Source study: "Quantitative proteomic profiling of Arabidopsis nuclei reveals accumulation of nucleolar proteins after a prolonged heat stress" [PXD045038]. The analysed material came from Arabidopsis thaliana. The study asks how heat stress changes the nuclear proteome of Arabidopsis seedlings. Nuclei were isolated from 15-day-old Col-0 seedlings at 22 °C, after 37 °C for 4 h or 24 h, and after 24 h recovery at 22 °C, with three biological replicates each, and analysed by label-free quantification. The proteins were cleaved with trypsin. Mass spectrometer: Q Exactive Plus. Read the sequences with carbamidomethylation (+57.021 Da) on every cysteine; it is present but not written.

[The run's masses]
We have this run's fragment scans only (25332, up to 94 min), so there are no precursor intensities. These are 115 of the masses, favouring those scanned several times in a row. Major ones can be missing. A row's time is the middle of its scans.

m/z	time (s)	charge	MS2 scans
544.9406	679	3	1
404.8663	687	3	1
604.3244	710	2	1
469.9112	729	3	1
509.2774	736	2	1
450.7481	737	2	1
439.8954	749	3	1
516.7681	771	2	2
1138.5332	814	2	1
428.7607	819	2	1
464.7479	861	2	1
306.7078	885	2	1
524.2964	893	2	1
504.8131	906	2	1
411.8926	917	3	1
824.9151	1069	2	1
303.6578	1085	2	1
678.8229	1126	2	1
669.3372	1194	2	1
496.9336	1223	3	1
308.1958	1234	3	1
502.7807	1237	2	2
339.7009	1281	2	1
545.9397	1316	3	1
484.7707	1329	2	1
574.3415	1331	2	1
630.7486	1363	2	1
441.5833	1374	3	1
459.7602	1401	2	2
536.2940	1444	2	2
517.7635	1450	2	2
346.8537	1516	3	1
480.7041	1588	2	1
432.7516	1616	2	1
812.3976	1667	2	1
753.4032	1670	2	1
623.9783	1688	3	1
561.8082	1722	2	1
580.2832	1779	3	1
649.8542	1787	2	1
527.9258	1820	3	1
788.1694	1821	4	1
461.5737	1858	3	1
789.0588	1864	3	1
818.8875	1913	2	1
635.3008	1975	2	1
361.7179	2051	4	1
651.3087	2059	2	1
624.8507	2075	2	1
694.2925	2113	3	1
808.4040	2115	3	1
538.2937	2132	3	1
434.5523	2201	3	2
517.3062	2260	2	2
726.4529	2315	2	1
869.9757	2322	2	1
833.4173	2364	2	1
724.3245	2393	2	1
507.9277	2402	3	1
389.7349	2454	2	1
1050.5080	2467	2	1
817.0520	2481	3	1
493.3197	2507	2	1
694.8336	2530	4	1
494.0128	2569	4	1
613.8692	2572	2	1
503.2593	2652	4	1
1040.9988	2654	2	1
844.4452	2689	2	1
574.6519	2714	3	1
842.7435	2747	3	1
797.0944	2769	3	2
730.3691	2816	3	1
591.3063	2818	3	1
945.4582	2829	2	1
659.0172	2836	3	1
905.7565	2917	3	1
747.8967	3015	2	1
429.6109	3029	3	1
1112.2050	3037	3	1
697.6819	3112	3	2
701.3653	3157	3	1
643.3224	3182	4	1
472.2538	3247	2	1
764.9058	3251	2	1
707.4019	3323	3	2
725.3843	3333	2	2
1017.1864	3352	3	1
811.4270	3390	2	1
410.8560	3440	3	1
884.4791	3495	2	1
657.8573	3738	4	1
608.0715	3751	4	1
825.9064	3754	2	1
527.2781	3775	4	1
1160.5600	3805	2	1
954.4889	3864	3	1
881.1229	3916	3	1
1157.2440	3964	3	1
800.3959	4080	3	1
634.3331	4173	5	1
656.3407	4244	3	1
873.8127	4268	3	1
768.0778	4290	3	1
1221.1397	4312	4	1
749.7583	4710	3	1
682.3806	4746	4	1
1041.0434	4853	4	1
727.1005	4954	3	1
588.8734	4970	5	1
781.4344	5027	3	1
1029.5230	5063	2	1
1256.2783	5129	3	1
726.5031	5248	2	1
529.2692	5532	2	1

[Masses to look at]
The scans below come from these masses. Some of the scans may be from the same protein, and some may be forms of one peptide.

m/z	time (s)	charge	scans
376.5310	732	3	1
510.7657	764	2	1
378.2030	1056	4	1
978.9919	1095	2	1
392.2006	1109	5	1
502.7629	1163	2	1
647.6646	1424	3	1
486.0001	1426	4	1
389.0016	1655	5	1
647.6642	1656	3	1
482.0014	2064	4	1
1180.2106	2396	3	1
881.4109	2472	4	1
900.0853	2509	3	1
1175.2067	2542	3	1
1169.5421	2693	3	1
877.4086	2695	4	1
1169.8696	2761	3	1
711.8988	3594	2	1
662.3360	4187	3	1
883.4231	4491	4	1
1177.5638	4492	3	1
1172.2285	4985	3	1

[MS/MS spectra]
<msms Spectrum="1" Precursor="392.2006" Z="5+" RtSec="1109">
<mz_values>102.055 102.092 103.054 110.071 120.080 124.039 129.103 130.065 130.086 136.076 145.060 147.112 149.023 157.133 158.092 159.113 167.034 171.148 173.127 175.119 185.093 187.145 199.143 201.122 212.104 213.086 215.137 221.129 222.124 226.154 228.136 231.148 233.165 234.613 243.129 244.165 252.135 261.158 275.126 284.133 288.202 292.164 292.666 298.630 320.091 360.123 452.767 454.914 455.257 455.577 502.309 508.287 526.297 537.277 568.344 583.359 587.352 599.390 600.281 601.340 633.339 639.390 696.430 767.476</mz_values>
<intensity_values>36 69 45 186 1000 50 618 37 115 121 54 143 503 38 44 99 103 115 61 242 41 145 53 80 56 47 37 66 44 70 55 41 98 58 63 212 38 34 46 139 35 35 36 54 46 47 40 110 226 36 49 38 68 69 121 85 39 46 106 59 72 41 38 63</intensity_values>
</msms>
Assignment: DGM[+15.9949]KFPDM[+15.9949]VHALKPNPK
Conf.: 99%
Competing matches: none found
Source protein: Catalase-2 (CAT2, P25819) (or a close relative)
Matched peaks:
imm H	110.071
imm F	120.080
y1-H2O	129.103
y1-NH3	130.086
a2	145.060
y1	147.112
y2-H2O	226.154
y4^2	228.136
y2	244.165
b3	320.091
int PDM[+15.9949]	360.123
y8^2	452.767
y12^3	454.914
y4	455.257
y9^2	502.309
y5	583.359
y11-CH4SO^2	601.340
y11^2	633.339
y6	696.430
y7	767.476

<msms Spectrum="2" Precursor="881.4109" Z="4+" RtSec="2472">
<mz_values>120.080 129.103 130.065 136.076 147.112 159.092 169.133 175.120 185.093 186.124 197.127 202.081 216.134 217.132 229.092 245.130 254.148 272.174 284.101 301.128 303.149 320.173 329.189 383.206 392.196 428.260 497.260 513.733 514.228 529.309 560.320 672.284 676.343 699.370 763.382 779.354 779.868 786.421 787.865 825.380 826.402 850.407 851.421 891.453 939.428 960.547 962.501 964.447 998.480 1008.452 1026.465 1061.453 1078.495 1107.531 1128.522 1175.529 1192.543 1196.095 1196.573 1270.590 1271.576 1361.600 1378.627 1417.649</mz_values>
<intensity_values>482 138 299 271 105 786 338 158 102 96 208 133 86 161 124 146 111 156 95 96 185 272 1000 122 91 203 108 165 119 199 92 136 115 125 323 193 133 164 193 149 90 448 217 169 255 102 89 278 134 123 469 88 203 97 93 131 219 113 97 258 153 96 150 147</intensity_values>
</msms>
Assignment: YRPASSYNSPFFTTNSGAPVWNNNSSM[+15.9949]TVGPR
Conf.: 99%
Competing matches: none found
Source protein: Catalase-2 (CAT2, P25819)
Matched peaks:
imm F	120.080
imm Y	136.076
imm W	159.092
int PV-CO	169.133
y1	175.120
int SP	185.093
int PV	197.127
int NS	202.081
int PF-CO	217.132
int NN	229.092
int PF	245.130
int VGP	254.148
y2	272.174
int WN	301.128
b2-NH3	303.149
b2	320.173
y3	329.189
int PVW	383.206
int PFF	392.196
y4	428.260
b9^2	513.733
y5	529.309
y6	676.343
y7	763.382
y14-NH3^2	779.354
y14^2	787.865
b7	825.380
y8	850.407
b8	939.428
y9	964.447
b9-H2O	1008.452
b9	1026.465
y10-NH3	1061.453
y10	1078.495
y11-NH3	1175.529
y11	1192.543
b11	1270.590
b23-NH3^2	1271.576
y12-NH3	1361.600
y12	1378.627
b12	1417.649

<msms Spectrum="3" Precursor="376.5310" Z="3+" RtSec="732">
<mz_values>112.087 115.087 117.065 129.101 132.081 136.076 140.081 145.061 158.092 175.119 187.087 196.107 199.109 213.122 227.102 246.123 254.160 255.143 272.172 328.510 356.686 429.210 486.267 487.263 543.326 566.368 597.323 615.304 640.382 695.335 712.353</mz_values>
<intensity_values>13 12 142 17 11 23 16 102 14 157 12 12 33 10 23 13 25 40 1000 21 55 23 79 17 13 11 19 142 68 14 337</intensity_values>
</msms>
Assignment: GSPETLRDPR
Conf.: 90%
Competing matches: none found
Source protein: Catalase-2 (CAT2, P25819) (or a close relative)
Matched peaks:
imm R-NH3	112.087
a2	117.065
b2	145.061
y1-NH3	158.092
y1	175.119
int PE-CO	199.109
int PE	227.102
y2-H2O	254.160
y2-NH3	255.143
y2	272.172
int TLRD	486.267

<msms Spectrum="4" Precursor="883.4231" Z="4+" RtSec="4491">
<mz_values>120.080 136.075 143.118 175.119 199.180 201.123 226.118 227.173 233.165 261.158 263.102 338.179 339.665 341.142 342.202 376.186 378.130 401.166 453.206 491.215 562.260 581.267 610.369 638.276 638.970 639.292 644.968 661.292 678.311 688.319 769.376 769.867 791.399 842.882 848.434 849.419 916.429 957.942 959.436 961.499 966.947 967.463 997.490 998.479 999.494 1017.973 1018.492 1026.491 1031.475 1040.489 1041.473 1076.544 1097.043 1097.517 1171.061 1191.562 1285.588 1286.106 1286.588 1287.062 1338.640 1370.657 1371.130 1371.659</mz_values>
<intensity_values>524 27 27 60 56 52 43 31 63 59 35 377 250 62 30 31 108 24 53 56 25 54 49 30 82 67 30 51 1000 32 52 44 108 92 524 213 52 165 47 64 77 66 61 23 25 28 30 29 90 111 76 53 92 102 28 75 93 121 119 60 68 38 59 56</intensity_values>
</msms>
Assignment: ILDFFSHHPESLNM[+15.9949]FTFLFDDIGIPQDYR
Conf.: 99%
Competing matches: none found
Source protein: Catalase-2 (CAT2, P25819)
Matched peaks:
imm F	120.080
imm Y	136.075
y1	175.119
a2	199.180
int SL	201.123
int PQ	226.118
b2	227.173
int FL-CO	233.165
int FL	261.158
int DF	263.102
y2	338.179
y5^2	339.665
b3	342.202
int LDF	376.186
int FDD	378.130
int DDIG	401.166
y3	453.206
int LFDD	491.215
b14^3	562.260
y4	581.267
b16^3	644.968
y5-NH3	661.292
y5	678.311
b13^2	769.376
y6	791.399
b14^2	842.882
y7	848.434
b15^2	916.429
b16-H2O^2	957.942
y8	961.499
b16^2	966.947
b8	997.490
b17-H2O^2	1031.475
b17^2	1040.489
y9	1076.544
b18^2	1097.043
y10	1191.562
b21^2	1285.588
y11	1338.640
b23^2	1370.657

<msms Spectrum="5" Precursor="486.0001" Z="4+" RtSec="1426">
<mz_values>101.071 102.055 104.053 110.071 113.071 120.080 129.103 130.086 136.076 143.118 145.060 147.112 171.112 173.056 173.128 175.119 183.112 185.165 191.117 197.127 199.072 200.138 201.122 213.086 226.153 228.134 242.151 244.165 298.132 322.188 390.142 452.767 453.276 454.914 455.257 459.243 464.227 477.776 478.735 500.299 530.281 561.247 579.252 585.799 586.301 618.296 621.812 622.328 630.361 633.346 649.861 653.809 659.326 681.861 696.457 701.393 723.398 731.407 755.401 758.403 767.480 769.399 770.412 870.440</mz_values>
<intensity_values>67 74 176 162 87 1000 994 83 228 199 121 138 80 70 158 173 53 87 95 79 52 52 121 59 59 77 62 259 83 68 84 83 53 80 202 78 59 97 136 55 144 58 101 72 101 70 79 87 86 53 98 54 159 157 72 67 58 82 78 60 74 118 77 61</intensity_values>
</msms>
Against scan 1, the neutral mass is about 16.00 Da lighter. Recurring here: that scan's y1, y2, y4, y4^2, y7, y8^2, y11^2 and y12^3.
Assignment: DGMKFPDM[+15.9949]VHALKPNPK
Conf.: 99%
Competing matches: none found
Source protein: Catalase-2 (CAT2, P25819) (or a close relative)
Matched peaks:
imm M	104.053
imm H	110.071
imm F	120.080
y1-H2O	129.103
y1-NH3	130.086
a2	145.060
y1	147.112
b2	173.056
y2-H2O	226.153
y4^2	228.134
y2	244.165
int HAL	322.188
y8^2	452.767
y12^3	454.914
y4	455.257
b5-H2O	561.247
b5	579.252
y11^2	633.346
y12-CH4SO^2	649.861
y12^2	681.861
y13-CH4SO^2	723.398
y13^2	755.401
y7	767.480

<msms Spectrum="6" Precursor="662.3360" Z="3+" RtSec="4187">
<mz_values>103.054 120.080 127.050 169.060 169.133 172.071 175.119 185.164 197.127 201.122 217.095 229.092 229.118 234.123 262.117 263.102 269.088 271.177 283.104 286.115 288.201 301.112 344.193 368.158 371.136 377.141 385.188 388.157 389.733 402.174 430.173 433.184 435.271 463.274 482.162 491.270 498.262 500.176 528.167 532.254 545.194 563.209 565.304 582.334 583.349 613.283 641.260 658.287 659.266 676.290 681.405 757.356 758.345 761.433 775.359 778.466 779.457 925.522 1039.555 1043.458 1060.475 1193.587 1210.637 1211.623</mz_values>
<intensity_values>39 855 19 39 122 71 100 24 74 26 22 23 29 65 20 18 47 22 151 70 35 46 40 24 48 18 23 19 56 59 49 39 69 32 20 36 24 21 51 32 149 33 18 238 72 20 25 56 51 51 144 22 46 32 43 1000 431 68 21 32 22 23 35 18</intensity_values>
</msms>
Assignment: EGNFDLVGNNFPVFFIR
Conf.: 99%
Competing matches: none found
Source protein: Catalase-2 (CAT2, P25819)
Matched peaks:
imm F	120.080
b2-H2O	169.060
int PV-CO	169.133
int GN	172.071
y1	175.119
int PV	197.127
int DL-CO	201.122
int NN	229.092
int DL	229.118
int NF-CO	234.123
int NF	262.117
int FD	263.102
y2-NH3	271.177
b3-H2O	283.104
int GNN	286.115
y2	288.201
b3	301.112
int FPV	344.193
y6^2	389.733
b4-H2O	430.173
int GNNF	433.184
y3	435.271
y7^2	463.274
b5-H2O	545.194
b5	563.209
y4-NH3	565.304
y4	582.334
b6-H2O	658.287
b6-NH3	659.266
b6	676.290
y5	681.405
b7-H2O	757.356
b7-NH3	758.345
y6-NH3	761.433
b7	775.359
y6	778.466
y7	925.522
y8	1039.555
b10-NH3	1043.458
b10	1060.475
y10-NH3	1193.587
y10	1210.637

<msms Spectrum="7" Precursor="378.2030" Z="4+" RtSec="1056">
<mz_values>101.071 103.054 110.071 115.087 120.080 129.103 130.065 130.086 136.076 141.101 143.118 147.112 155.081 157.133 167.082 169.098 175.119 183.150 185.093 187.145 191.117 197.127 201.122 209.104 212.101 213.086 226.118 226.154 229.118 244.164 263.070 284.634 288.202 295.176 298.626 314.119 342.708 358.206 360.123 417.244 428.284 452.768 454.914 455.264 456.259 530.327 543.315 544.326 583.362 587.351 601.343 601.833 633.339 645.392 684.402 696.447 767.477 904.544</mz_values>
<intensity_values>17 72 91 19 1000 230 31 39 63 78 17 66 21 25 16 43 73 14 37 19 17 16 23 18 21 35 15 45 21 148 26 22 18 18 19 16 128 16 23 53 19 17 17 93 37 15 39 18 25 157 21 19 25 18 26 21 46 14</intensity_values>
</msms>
Against scan 5, this peptide measures about 431.19 Da lighter. Shared peaks include that scan's y1, y2, y4, y7, y8^2, y11^2 and y12^3.
Assignment: FPDM[+15.9949]VHALKPNPK
Conf.: 99%
Competing matches: none found
Source protein: Catalase-2 (CAT2, P25819) (or a close relative)
Matched peaks:
imm H	110.071
imm F	120.080
y1-H2O	129.103
y1-NH3	130.086
y1	147.112
int PD-CO	185.093
int HA	209.104
int PN	212.101
int PD	213.086
y2-H2O	226.154
y2	244.164
int DM[+15.9949]	263.070
y3	358.206
int PDM[+15.9949]	360.123
y8^2	452.768
y12^3	454.914
y4	455.264
y5	583.362
y11-CH4SO^2	601.343
y11^2	633.339
y6	696.447
y7	767.477
y8	904.544

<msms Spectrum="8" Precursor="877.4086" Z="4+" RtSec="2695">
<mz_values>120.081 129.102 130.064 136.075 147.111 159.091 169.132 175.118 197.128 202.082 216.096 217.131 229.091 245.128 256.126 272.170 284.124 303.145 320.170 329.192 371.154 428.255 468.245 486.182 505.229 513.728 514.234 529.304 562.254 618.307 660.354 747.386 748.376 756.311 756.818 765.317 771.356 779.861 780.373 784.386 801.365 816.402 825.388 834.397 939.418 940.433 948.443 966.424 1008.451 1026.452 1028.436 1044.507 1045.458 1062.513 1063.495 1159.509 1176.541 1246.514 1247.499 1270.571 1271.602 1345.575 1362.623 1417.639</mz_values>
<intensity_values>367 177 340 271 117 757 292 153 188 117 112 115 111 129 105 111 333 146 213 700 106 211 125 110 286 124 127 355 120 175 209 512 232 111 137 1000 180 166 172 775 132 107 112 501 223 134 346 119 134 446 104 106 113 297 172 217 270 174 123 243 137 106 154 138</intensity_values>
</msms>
Relative to scan 2, the neutral mass is about 16.01 Da lighter. The peaks in common include that scan's b9^2, b11, b12, y1, y2, y3, y4 and y5. Moved by the same mass: that scan's y7 to 747.386, y8 to 834.397, y9 to 948.443, y11 to 1176.541, y12 to 1362.623.
Assignment: YRPASSYNSPFFTTNSGAPVWNNNSSMTVGPR
Conf.: 99%
Competing matches: none found
Source protein: Catalase-2 (CAT2, P25819)
Matched peaks:
imm F	120.081
imm Y	136.075
imm W	159.091
int PV-CO	169.132
y1	175.118
int PV	197.128
int NS	202.082
int TN	216.096
int PF-CO	217.131
int NN	229.091
int PF	245.128
int PAS	256.126
y2	272.170
b2-NH3	303.145
b2	320.170
y3	329.192
y4	428.255
b9-NH3^2	505.229
b9^2	513.728
int VWNN	514.234
y5	529.304
b10^2	562.254
y6	660.354
y7	747.386
y14-NH3^2	771.356
y14^2	779.861
b14-H2O^2	801.365
y8-H2O	816.402
b7	825.388
y8	834.397
b8	939.418
y9	948.443
b18-NH3^2	966.424
b9-H2O	1008.451
b9	1026.452
y10-H2O	1044.507
y10-NH3	1045.458
y10	1062.513
y11-NH3	1159.509
y11	1176.541
b11	1270.571
y12-NH3	1345.575
y12	1362.623
b12	1417.639

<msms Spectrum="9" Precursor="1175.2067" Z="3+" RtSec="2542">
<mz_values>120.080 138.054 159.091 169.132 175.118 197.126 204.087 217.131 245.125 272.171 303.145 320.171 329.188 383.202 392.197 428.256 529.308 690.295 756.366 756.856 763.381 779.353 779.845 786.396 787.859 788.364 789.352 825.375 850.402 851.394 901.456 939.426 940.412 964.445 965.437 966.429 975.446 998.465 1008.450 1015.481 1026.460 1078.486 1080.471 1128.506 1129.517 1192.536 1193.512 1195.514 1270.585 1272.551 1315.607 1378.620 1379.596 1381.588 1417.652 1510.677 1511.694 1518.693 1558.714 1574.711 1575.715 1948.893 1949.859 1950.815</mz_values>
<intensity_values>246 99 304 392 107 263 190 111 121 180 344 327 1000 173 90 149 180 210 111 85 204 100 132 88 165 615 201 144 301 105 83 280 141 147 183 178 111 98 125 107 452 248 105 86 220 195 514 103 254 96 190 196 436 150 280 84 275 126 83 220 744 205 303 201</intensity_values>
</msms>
Relative to scan 2, this peptide measures about 0.98 Da heavier. Shared peaks include scan 2's y2, y3, y4, y5, y7, y8, y9 and y10. Shifted by that mass, divided by the ion's charge: scan 2's y11 to 1193.512, y12 to 1379.596, y14^2 to 788.364.
Assignment: YRPASSYNSPFFTTNSGAPVWN[+0.9840]NNSSM[+15.9949]TVGPR
Conf.: 85%
Competing matches: none found
Source protein: Catalase-2 (CAT2, P25819)
Matched peaks:
imm F	120.080
imm W	159.091
int PV-CO	169.132
y1	175.118
int PV	197.126
int PF-CO	217.131
int PF	245.125
y2	272.171
b2-NH3	303.145
b2	320.171
y3	329.188
int PFF	392.197
y4	428.256
y5	529.308
y12^2	690.295
y14-CH4SO^2	756.366
y7	763.381
y14-H2O^2	779.353
y14-NH3^2	779.845
y14^2	788.364
b7	825.375
y8	850.402
b8	939.426
y9	964.445
b18-NH3^2	966.429
a9	998.465
b9-H2O	1008.450
b9	1026.460
y10	1078.486
y11-CH4SO	1129.517
y22-NH3^2	1192.536
y11	1193.512
b11	1270.585
y12	1379.596
b12	1417.652
b13	1518.693
y14-NH3	1558.714
y14	1575.715
b18	1948.893

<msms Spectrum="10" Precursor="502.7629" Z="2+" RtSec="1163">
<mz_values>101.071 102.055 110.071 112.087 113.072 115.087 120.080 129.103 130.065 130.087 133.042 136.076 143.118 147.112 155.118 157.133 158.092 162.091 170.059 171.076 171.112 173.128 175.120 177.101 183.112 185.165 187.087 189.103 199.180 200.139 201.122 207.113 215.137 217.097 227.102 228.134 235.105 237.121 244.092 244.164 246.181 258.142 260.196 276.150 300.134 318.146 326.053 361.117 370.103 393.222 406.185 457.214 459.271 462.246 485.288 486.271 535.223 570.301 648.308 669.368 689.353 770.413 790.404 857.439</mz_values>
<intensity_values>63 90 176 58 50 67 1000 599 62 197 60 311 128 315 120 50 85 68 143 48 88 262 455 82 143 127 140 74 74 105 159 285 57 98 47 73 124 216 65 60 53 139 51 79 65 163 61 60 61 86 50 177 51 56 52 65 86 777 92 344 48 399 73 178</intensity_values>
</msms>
Assignment: FSTVIH[+15.9949]ER
Conf.: 75%
Competing matches: none found
Source protein: Catalase-2 (CAT2, P25819) (or a close relative), if the peptide is right
Matched peaks:
imm E	102.055
imm H	110.071
imm R-NH3	112.087
imm F	120.080
y1-NH3	158.092
int TV-CO	173.128
y1	175.120
int TV-H2O	183.112
int TV	201.122
a2	207.113
b2-H2O	217.097
b2	235.105
b3-H2O	318.146
y3	457.214
y4	570.301
y5	669.368
y6	770.413
y7	857.439

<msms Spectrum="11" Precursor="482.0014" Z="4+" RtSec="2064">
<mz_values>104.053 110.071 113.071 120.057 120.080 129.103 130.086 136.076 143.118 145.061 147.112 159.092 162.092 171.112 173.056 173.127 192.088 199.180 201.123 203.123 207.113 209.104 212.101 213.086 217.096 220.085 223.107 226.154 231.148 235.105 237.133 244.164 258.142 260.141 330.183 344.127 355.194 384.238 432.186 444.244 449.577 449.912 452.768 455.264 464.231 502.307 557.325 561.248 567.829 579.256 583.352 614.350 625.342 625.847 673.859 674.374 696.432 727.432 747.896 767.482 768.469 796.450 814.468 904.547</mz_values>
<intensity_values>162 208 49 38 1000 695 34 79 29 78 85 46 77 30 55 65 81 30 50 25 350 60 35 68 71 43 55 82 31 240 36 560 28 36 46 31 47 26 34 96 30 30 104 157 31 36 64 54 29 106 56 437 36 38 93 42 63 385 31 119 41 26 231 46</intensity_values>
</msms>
Against scan 5, this peptide measures about 15.99 Da lighter. The peaks in common include that scan's b2, b5, y1, y2, y4, y7 and y8^2. Moved by the same mass, divided by the ion's charge: scan 5's y11^2 to 625.342, y12^2 to 673.859, y12^3 to 449.577.
Assignment: DGMKFPDMVHALKPNPK
Conf.: 99%
Competing matches: none found
Source protein: Catalase-2 (CAT2, P25819) (or a close relative)
Matched peaks:
imm M	104.053
imm H	110.071
imm F	120.080
y1-H2O	129.103
y1-NH3	130.086
a2	145.061
y1	147.112
b2	173.056
int HA	209.104
int PN	212.101
int PD	213.086
y2-H2O	226.154
int VH	237.133
y2	244.164
int MK	260.141
int PDM	344.127
y7^2	384.238
b4	432.186
y12^3	449.577
y12^3 M+1	449.912
y8^2	452.768
y4	455.264
int GMKF	464.231
y9^2	502.307
b5-H2O	561.248
y10^2	567.829
b5	579.256
y5	583.352
y11^2	625.342
y11^2 M+1	625.847
y12^2	673.859
y6	696.432
y7	767.482
y8	904.547

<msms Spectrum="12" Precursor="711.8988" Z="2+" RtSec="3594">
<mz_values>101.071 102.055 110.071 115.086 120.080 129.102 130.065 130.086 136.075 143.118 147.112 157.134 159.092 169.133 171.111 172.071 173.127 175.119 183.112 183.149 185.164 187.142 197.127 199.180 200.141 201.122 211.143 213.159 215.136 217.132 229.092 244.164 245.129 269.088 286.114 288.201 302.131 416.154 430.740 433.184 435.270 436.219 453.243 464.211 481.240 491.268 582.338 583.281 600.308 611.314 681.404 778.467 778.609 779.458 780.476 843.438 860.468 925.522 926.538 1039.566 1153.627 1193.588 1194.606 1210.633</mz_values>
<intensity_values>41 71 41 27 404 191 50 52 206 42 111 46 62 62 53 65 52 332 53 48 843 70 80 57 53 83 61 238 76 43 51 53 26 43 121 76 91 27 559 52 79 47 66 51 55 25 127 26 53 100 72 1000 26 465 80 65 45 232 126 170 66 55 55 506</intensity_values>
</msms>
Relative to scan 6, the neutral mass is about 562.20 Da lighter. The peaks in common include scan 6's y2, y3, y4, y5, y6, y7, y8 and y10. Shifted by that mass: that scan's b7 to 213.159 (b2 here).
Assignment: LVGNNFPVFFIR
Conf.: 99%
Competing matches: none found
Source protein: Catalase-2 (CAT2, P25819)
Matched peaks:
imm F	120.080
int PV-CO	169.133
int GN	172.071
y1	175.119
a2	185.164
int PV	197.127
b2	213.159
int FP-CO	217.132
int NN	229.092
int FP	245.129
int GNN	286.114
y2	288.201
int GNNF	433.184
y3	435.270
b5-NH3	481.240
y4	582.338
y5	681.404
y6	778.467
y7	925.522
y8	1039.566
y9	1153.627
y10-NH3	1193.588
y10	1210.633

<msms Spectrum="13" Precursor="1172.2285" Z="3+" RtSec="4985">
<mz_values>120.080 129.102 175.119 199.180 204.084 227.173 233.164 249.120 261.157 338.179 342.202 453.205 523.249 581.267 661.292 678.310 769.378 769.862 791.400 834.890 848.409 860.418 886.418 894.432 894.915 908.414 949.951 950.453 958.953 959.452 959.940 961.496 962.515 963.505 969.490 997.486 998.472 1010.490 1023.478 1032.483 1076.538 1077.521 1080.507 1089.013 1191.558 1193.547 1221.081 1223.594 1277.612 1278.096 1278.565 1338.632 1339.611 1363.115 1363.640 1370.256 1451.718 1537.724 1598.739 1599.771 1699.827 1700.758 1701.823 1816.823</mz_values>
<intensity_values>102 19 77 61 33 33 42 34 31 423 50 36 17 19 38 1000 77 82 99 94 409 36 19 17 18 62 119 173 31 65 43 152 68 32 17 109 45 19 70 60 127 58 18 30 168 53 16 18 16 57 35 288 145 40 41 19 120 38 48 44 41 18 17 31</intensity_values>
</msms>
Relative to scan 4, the neutral mass is about 16.00 Da lighter. Shared peaks include scan 4's y3, y4, y5, y6, y8, y9, y10 and y11. Shifted by that mass, divided by the ion's charge: scan 4's b14^2 to 834.890, b15^2 to 908.414, b16^2 to 958.953, b17^2 to 1032.483, b21^2 to 1277.612.
Assignment: ILDFFSHHPESLNMFTFLFDDIGIPQDYR
Conf.: 99%
Competing matches: none found
Source protein: Catalase-2 (CAT2, P25819)
Matched peaks:
imm F	120.080
y1	175.119
a2	199.180
b2	227.173
int FL-CO	233.164
int FL	261.157
y2	338.179
b3	342.202
y3	453.205
int LDFF	523.249
y4	581.267
y5-NH3	661.292
y5	678.310
b13^2	769.378
y6	791.400
b14^2	834.890
b7	860.418
b15^2	908.414
b16-H2O^2	949.951
b16-NH3^2	950.453
b16^2	958.953
b16^2 M+1	959.452
y8	961.496
a8	969.490
b8	997.486
b17-H2O^2	1023.478
b17^2	1032.483
y9	1076.538
b18-NH3^2	1080.507
b18^2	1089.013
y10	1191.558
b10	1223.594
b21^2	1277.612
y11	1338.632
y12	1451.718
b13	1537.724
y14	1699.827

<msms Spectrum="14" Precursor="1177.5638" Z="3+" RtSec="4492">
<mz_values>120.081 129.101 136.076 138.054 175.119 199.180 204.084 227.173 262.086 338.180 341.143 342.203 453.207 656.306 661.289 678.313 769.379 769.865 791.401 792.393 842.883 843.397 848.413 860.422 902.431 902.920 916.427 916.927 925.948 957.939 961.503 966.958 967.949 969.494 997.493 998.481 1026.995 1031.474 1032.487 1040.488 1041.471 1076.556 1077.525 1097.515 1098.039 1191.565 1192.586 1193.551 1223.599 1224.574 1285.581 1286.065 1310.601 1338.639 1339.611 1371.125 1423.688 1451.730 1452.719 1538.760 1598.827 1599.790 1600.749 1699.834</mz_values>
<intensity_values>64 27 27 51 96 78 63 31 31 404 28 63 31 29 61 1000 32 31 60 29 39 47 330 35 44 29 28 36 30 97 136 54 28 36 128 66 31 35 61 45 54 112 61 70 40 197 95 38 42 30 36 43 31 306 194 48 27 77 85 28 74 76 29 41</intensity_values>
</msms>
Same neutral mass as scan 4, at another charge and at about the same time. The peaks in common include that scan's y2, y3, y5, y6, y8, y9, y10 and y11.
Assignment: ILDFFSHHPESLNM[+15.9949]FTFLFDDIGIPQDYR
Conf.: 99%
Competing matches: none found
Source protein: Catalase-2 (CAT2, P25819)
Matched peaks:
imm F	120.081
imm Y	136.076
y1	175.119
a2	199.180
b2	227.173
int NM[+15.9949]	262.086
y2	338.180
int PQD	341.143
b3	342.203
y3	453.207
y5-NH3	661.289
y5	678.313
b13^2	769.379
y6	791.401
b14^2	842.883
y7	848.413
b7	860.422
b15^2	916.427
b15^2 M+1	916.927
b16-H2O^2	957.939
y8	961.503
b16^2	966.958
a8	969.494
b8	997.493
b17-H2O^2	1031.474
b17^2	1040.488
y9	1076.556
y10	1191.565
b10	1223.599
b21^2	1285.581
b11	1310.601
y11	1338.639
b12	1423.688
y12	1451.730
y14	1699.834

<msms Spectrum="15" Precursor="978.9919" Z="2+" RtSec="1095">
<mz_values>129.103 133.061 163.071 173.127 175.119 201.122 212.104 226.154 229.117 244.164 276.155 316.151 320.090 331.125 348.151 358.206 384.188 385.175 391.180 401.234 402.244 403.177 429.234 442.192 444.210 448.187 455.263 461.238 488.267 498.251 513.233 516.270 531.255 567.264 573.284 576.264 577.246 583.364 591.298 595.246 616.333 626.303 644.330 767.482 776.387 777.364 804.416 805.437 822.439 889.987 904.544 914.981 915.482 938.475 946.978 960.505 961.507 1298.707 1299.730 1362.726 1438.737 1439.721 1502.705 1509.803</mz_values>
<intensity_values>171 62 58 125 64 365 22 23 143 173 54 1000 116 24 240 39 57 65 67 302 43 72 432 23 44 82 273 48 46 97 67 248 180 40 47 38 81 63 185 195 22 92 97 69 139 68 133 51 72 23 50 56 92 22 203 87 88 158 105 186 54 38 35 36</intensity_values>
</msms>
The same neutral mass as scan 1, at another charge and at about the same time. The peaks in common include that scan's b3, y2, y4, y5 and y7.
Assignment: DGM[+15.9949]KFPDM[+15.9949]VHALKPNPK
Conf.: 99%
Competing matches: none found
Source protein: Catalase-2 (CAT2, P25819) (or a close relative)
Matched peaks:
y1-H2O	129.103
y2-H2O	226.154
y2	244.164
b3	320.090
y3	358.206
b4-CH4SO	384.188
b4	448.187
y4	455.263
b5-CH4SO	531.255
a5	567.264
b5-H2O	577.246
y5	583.364
b5	595.246
y7	767.482
y8	904.544
y12	1362.726
b13	1502.705
y13	1509.803

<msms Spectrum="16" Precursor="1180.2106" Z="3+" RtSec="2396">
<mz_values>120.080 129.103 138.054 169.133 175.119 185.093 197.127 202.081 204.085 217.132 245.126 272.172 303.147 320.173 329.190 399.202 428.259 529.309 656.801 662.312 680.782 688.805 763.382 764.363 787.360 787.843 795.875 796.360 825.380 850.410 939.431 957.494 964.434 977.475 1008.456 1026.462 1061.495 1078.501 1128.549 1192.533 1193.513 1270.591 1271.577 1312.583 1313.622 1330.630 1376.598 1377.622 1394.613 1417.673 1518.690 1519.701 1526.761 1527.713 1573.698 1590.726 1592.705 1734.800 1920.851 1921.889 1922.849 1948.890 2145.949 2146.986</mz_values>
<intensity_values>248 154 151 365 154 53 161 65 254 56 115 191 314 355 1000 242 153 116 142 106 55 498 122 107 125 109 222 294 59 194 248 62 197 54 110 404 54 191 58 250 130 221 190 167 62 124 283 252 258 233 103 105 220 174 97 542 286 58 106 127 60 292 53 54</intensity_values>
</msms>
Assignment: YRPASSYNSPFFTTNSGAPVW[+31.9898]NNNSSMTVGPR
Conf.: 20%
Competing matches: YRPASSYNSPFFTTNSGAPVWNNNSSM[+31.9898]TVGPR (confidence 20%)
Same sequence; the site is what is uncertain.
Source protein: Catalase-2 (CAT2, P25819), if the peptide is right
Matched peaks for the first candidate:
imm F	120.080
int PV-CO	169.133
y1	175.119
int SP	185.093
int PV	197.127
int NS	202.081
int PF-CO	217.132
int PF	245.126
y2	272.172
b2-NH3	303.147
b2	320.173
y3	329.190
y4	428.259
y5	529.309
y12-H2O^2	688.805
y14-NH3^2	787.360
y14^2	795.875
b7	825.380
b8	939.431
b9-H2O	1008.456
b9	1026.462
y20^2	1061.495
b11	1270.591
y12-H2O	1376.598
y12	1394.613
b12	1417.673
b13	1518.690
b13 M+1	1519.701
y14-NH3	1573.698
y14	1590.726
b18	1948.890

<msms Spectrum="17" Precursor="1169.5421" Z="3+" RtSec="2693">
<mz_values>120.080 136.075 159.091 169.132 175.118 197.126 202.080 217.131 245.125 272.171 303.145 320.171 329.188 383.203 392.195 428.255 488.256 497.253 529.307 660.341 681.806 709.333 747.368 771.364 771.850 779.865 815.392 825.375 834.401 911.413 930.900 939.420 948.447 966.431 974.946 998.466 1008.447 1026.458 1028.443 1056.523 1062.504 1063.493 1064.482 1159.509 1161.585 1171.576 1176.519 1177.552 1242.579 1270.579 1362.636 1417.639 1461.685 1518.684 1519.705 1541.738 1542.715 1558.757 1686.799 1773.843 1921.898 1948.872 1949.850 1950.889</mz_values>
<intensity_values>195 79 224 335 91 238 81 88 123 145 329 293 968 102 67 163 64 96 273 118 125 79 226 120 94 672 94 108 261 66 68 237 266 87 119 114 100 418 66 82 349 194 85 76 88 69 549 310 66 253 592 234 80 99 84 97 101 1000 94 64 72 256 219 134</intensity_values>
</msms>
The same neutral mass as scan 8, in a different charge state and at about the same time. Recurring here: scan 8's y5, y6, y8, y9, y10, y11, y12 and y14^2.
Assignment: YRPASSYNSPFFTTNSGAPVWNNNSSMTVGPR
Conf.: 99%
Competing matches: none found
Source protein: Catalase-2 (CAT2, P25819)
Matched peaks:
imm F	120.080
imm Y	136.075
imm W	159.091
int PV-CO	169.132
y1	175.118
int PV	197.126
int NS	202.080
int PF-CO	217.131
int PF	245.125
y2	272.171
b2-NH3	303.145
b2	320.171
y3	329.188
int PVW	383.203
int PFF	392.195
y4	428.255
b4	488.256
y5	529.307
y6	660.341
y12^2	681.806
b12^2	709.333
y7	747.368
y14-NH3^2	771.364
y14^2	779.865
y15^2	815.392
b7	825.375
y8	834.401
b17-NH3^2	930.900
b8	939.420
y9	948.447
b18-NH3^2	966.431
b18^2	974.946
a9	998.466
b9-H2O	1008.447
b9	1026.458
y10	1062.504
b20-NH3^2	1064.482
y11-NH3	1159.509
y11	1176.519
a11	1242.579
b11	1270.579
y12	1362.636
b12	1417.639
y13	1461.685
b13	1518.684
y14-NH3	1541.738
y14	1558.757
y16	1686.799
y17	1773.843
b18	1948.872

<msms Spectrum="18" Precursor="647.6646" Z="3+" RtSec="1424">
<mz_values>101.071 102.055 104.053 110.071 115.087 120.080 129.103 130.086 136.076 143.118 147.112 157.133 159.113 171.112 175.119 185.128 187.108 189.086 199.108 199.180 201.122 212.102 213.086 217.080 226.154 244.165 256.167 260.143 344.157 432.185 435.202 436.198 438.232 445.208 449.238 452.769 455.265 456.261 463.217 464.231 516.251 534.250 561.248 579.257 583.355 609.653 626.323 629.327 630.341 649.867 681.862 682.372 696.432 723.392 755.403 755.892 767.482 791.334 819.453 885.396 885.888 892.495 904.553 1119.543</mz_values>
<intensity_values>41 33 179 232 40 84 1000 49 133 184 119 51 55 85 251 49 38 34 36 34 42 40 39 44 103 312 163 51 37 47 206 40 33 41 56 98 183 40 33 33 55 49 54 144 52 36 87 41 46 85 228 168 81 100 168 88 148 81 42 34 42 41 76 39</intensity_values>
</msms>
The same neutral mass as scan 5, in a different charge state and at about the same time. The peaks in common include scan 5's b5, y1, y2, y4, y7, y8^2, y12^2 and y13^2.
Assignment: DGMKFPDM[+15.9949]VHALKPNPK
Conf.: 99%
Competing matches: none found
Source protein: Catalase-2 (CAT2, P25819) (or a close relative)
Matched peaks:
imm M	104.053
imm H	110.071
imm F	120.080
y1-H2O	129.103
y1-NH3	130.086
y1	147.112
y2-H2O	226.154
y2	244.165
b4	432.185
y4-NH3	438.232
y8^2	452.769
y4	455.265
int GMKF	464.231
b5-H2O	561.248
b5	579.257
y5	583.355
precursor-CH4SO^3	626.323
y12-CH4SO^2	649.867
y12^2	681.862
y6	696.432
y13-CH4SO^2	723.392
y13^2	755.403
y7	767.482
b7	791.334
y14^2	819.453
y8	904.553

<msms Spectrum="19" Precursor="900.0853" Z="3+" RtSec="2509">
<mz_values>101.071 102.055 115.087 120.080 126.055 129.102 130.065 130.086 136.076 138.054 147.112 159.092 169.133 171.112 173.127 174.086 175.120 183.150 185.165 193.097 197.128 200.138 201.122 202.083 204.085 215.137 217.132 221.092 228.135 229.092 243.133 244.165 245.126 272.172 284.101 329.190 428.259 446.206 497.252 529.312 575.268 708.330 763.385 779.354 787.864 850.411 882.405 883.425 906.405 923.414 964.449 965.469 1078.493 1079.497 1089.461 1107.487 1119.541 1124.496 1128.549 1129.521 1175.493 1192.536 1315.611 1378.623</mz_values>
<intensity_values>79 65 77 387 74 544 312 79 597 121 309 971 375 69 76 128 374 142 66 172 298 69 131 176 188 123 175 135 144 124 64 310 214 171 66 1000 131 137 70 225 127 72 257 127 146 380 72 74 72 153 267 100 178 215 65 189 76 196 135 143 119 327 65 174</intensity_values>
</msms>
Compared with scan 2, this peptide measures about 824.38 Da lighter. The peaks in common include scan 2's y5, y7, y8, y9, y10, y11, y12 and y14^2. Moved by the same mass: that scan's b9 to 202.083 (b2 here), b11 to 446.206 (b4 here).
Assignment: NSPFFTTNSGAPVWNNNSSM[+15.9949]TVGPR
Conf.: 99%
Competing matches: none found
Source protein: Catalase-2 (CAT2, P25819)
Matched peaks:
imm F	120.080
imm W	159.092
int PV-CO	169.133
int TV-CO	173.127
a2	174.086
y1	175.120
int PV	197.128
int TV	201.122
b2	202.083
int PF-CO	217.132
int NN	229.092
int PF	245.126
y2	272.172
y3	329.190
y4	428.259
b4	446.206
int PVWN	497.252
y5	529.312
b5-H2O	575.268
y7	763.385
y14-NH3^2	779.354
y14^2	787.864
y8	850.411
y9	964.449
y10	1078.493
y10 M+1	1079.497
b11-NH3	1107.487
b11	1124.496
y11-NH3	1175.493
y11	1192.536
y12	1378.623

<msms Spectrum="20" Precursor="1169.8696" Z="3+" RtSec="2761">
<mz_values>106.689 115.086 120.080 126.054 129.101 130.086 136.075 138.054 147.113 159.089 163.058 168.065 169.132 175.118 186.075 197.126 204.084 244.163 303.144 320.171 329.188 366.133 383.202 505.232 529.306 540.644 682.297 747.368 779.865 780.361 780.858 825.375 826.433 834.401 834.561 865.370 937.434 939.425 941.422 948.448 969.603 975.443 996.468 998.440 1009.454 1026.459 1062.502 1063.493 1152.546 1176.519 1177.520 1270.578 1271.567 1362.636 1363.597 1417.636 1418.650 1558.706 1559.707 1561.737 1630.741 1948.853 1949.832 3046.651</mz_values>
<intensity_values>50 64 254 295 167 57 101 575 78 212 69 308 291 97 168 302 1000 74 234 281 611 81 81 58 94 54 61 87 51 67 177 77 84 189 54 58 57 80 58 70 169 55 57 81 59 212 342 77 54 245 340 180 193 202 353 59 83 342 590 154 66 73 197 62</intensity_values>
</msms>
Against scan 8, this peptide measures about 0.98 Da heavier. Recurring here: that scan's b11, b12, y1, y3, y5, y8, y9 and y10. Moved by the same mass, divided by the ion's charge: that scan's y11 to 1177.520, y12 to 1363.597, y14^2 to 780.361.
Assignment: YRPASSYNSPFFTTNSGAPVWN[+0.9840]NNSSMTVGPR
Conf.: 75%
Competing matches: YRPASSYNSPFFTTNSGAPVWNN[+0.9840]NSSMTVGPR (confidence 20%)
Same sequence; the site is what is uncertain.
Source protein: Catalase-2 (CAT2, P25819)
Matched peaks for the first candidate:
imm F	120.080
imm Y	136.075
imm W	159.089
int PV-CO	169.132
y1	175.118
int PV	197.126
b2-NH3	303.144
b2	320.171
y3	329.188
int PVW	383.202
b9-NH3^2	505.232
y5	529.306
y12^2	682.297
y7	747.368
y14^2	780.361
b7	825.375
y8	834.401
b8	939.425
y9	948.448
b9-NH3	1009.454
b9	1026.459
y10	1062.502
y11	1177.520
b11	1270.578
b23-H2O^2	1271.567
y12	1363.597
b12	1417.636
b12 M+1	1418.650
y14	1559.707
y15	1630.741
b18	1948.853

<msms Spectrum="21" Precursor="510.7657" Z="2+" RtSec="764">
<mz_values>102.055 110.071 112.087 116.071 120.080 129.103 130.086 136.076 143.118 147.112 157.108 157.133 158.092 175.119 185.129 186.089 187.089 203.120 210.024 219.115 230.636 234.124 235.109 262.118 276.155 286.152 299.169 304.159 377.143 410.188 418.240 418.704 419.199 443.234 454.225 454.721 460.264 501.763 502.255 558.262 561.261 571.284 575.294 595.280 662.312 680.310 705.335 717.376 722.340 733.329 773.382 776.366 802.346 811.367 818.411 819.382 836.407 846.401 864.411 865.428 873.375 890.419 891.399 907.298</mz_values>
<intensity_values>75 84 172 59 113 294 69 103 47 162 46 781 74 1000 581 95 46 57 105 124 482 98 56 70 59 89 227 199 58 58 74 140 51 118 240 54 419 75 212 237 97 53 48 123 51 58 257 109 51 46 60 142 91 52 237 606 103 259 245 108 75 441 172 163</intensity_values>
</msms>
Assignment: LANFDRER
Conf.: 99%
Competing matches: none found
Source protein: Catalase-2 (CAT2, P25819) (or a close relative)
Matched peaks:
imm E	102.055
imm R-NH3	112.087
imm F	120.080
y1-H2O	157.108
a2	157.133
y1-NH3	158.092
y1	175.119
b2	185.129
int AN	186.089
int NF-CO	234.124
int NF	262.118
y2-H2O	286.152
b3	299.169
y2	304.159
int NFD	377.143
y6-NH3^2	410.188
y6^2	418.704
y3-NH3	443.234
y7^2	454.225
y3	460.264
precursor-H2O^2	501.763
precursor-NH3^2	502.255
y4-NH3	558.262
b5	561.261
y4	575.294
y5-NH3	705.335
b6	717.376
a7	818.411
y6-NH3	819.382
y6	836.407
b7	846.401
y7-NH3	890.419

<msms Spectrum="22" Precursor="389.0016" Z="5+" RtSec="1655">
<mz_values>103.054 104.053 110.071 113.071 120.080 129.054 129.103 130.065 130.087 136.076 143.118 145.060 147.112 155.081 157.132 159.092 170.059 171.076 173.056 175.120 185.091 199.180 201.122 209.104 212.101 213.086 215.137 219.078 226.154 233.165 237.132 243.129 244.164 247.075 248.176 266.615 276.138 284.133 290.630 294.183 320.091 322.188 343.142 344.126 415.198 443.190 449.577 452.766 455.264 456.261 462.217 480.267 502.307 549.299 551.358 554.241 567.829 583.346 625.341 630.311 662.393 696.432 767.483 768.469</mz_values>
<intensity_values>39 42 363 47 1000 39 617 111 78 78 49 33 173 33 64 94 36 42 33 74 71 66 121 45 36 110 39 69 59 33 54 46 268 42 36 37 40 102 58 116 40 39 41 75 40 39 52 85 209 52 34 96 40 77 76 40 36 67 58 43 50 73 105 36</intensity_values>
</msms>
The same neutral mass as scan 5, in a different charge state, but 4 min later. A modification may sit on another residue here, which would move the fragments between the two sites. Recurring here: scan 5's b2, y1, y2, y4, y7 and y8^2.
Assignment: DGM[+15.9949]KFPDMVHALKPNPK
Conf.: 98%
Competing matches: none found
Source protein: Catalase-2 (CAT2, P25819) (or a close relative)
Matched peaks:
imm M	104.053
imm H	110.071
imm F	120.080
y1-H2O	129.103
y1-NH3	130.087
a2	145.060
y1	147.112
b2	173.056
int PD-CO	185.091
int HA	209.104
int PN	212.101
int PD	213.086
y2-H2O	226.154
y2	244.164
int DM	247.075
int M[+15.9949]K	276.138
b3	320.091
int HAL	322.188
int PDM	344.126
y12^3	449.577
y8^2	452.766
y4	455.264
y9^2	502.307
y10^2	567.829
y5	583.346
y11^2	625.341
y6	696.432
y7	767.483

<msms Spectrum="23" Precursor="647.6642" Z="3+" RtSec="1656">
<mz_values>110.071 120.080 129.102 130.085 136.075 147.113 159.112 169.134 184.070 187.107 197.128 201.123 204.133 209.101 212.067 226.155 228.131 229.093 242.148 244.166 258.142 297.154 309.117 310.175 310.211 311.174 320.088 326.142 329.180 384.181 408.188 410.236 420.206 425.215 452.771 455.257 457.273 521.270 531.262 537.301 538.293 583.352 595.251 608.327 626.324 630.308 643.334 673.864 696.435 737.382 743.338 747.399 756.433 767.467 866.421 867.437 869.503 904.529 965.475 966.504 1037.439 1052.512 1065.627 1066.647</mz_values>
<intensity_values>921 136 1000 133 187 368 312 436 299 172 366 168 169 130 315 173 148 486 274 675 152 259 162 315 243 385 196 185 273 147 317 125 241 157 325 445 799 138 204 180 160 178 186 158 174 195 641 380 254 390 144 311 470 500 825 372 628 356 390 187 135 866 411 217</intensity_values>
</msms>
Same neutral mass as scan 5, in a different charge state, but 4 min later. A modification may sit on another residue here, which would move the fragments between the two sites. The peaks in common include scan 5's y1, y2, y4, y4^2, y7 and y8^2.
Assignment: DGM[+15.9949]KFPDMVHALKPNPK
Conf.: 99%
Competing matches: none found
Source protein: Catalase-2 (CAT2, P25819) (or a close relative)
Matched peaks:
imm H	110.071
imm F	120.080
y1-H2O	129.102
y1-NH3	130.085
y1	147.113
y2-H2O	226.155
y4^2	228.131
y2	244.166
b3	320.088
y8^2	452.771
y4	455.257
y5	583.352
b5	595.251
precursor-CH4SO^3	626.324
y12^2	673.864
y6	696.435
y13^2	747.399
y7	767.467
y8	904.529
b9	1037.439
Looks chimeric with: NNPVLIGEPGVGK, charge 2, m/z 647.36; its peaks: y2 204.133, b2 229.093, b3 326.142, b4 425.215, y5 457.273, b5 538.293, y7 643.334, y9 869.503, y11 1065.627

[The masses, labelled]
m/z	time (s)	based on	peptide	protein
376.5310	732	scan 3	GSPETLRDPR	CAT2 (or a close relative)
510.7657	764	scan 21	LANFDRER	CAT2 (or a close relative)
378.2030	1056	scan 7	FPDM[+15.9949]VHALKPNPK	CAT2 (or a close relative)
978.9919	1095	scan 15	DGM[+15.9949]KFPDM[+15.9949]VHALKPNPK	CAT2 (or a close relative)
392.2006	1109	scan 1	DGM[+15.9949]KFPDM[+15.9949]VHALKPNPK	CAT2 (or a close relative)
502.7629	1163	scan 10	FSTVIH[+15.9949]ER (uncertain)	CAT2 (or a close relative), if the peptide is right
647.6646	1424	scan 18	DGMKFPDM[+15.9949]VHALKPNPK	CAT2 (or a close relative)
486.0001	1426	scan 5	DGMKFPDM[+15.9949]VHALKPNPK	CAT2 (or a close relative)
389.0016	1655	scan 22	DGM[+15.9949]KFPDMVHALKPNPK	CAT2 (or a close relative)
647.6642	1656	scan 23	DGM[+15.9949]KFPDMVHALKPNPK	CAT2 (or a close relative)
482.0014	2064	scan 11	DGMKFPDMVHALKPNPK	CAT2 (or a close relative)
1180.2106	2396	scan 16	YRPASSYNSPFFTTNSGAPVW[+31.9898]NNNSSMTVGPR (only a guess)	CAT2, if the peptide is right
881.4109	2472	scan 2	YRPASSYNSPFFTTNSGAPVWNNNSSM[+15.9949]TVGPR	CAT2
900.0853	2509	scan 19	NSPFFTTNSGAPVWNNNSSM[+15.9949]TVGPR	CAT2
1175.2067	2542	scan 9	YRPASSYNSPFFTTNSGAPVWN[+0.9840]NNSSM[+15.9949]TVGPR	CAT2
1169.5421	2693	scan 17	YRPASSYNSPFFTTNSGAPVWNNNSSMTVGPR	CAT2
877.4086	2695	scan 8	YRPASSYNSPFFTTNSGAPVWNNNSSMTVGPR	CAT2
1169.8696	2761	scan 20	YRPASSYNSPFFTTNSGAPVWN[+0.9840]NNSSMTVGPR (site uncertain)	CAT2
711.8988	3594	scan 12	LVGNNFPVFFIR	CAT2
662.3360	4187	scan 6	EGNFDLVGNNFPVFFIR	CAT2
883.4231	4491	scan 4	ILDFFSHHPESLNM[+15.9949]FTFLFDDIGIPQDYR	CAT2
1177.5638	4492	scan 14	ILDFFSHHPESLNM[+15.9949]FTFLFDDIGIPQDYR	CAT2
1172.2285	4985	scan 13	ILDFFSHHPESLNMFTFLFDDIGIPQDYR	CAT2

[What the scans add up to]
- Scans 1, 2, 3, 4, 5, 6, 7, 8, 9, 11, 12, 13, 14, 15, 17, 18, 19, 20, 21, 22 and 23: 9 peptides of Catalase-2 (CAT2, P25819). These scans cover residues 6-37, 51-58, 111-120, 130-163 and 172-200 of its 492 residues. 4 of the peptides could also come from a close relative. Scans 10 and 16 may belong here too.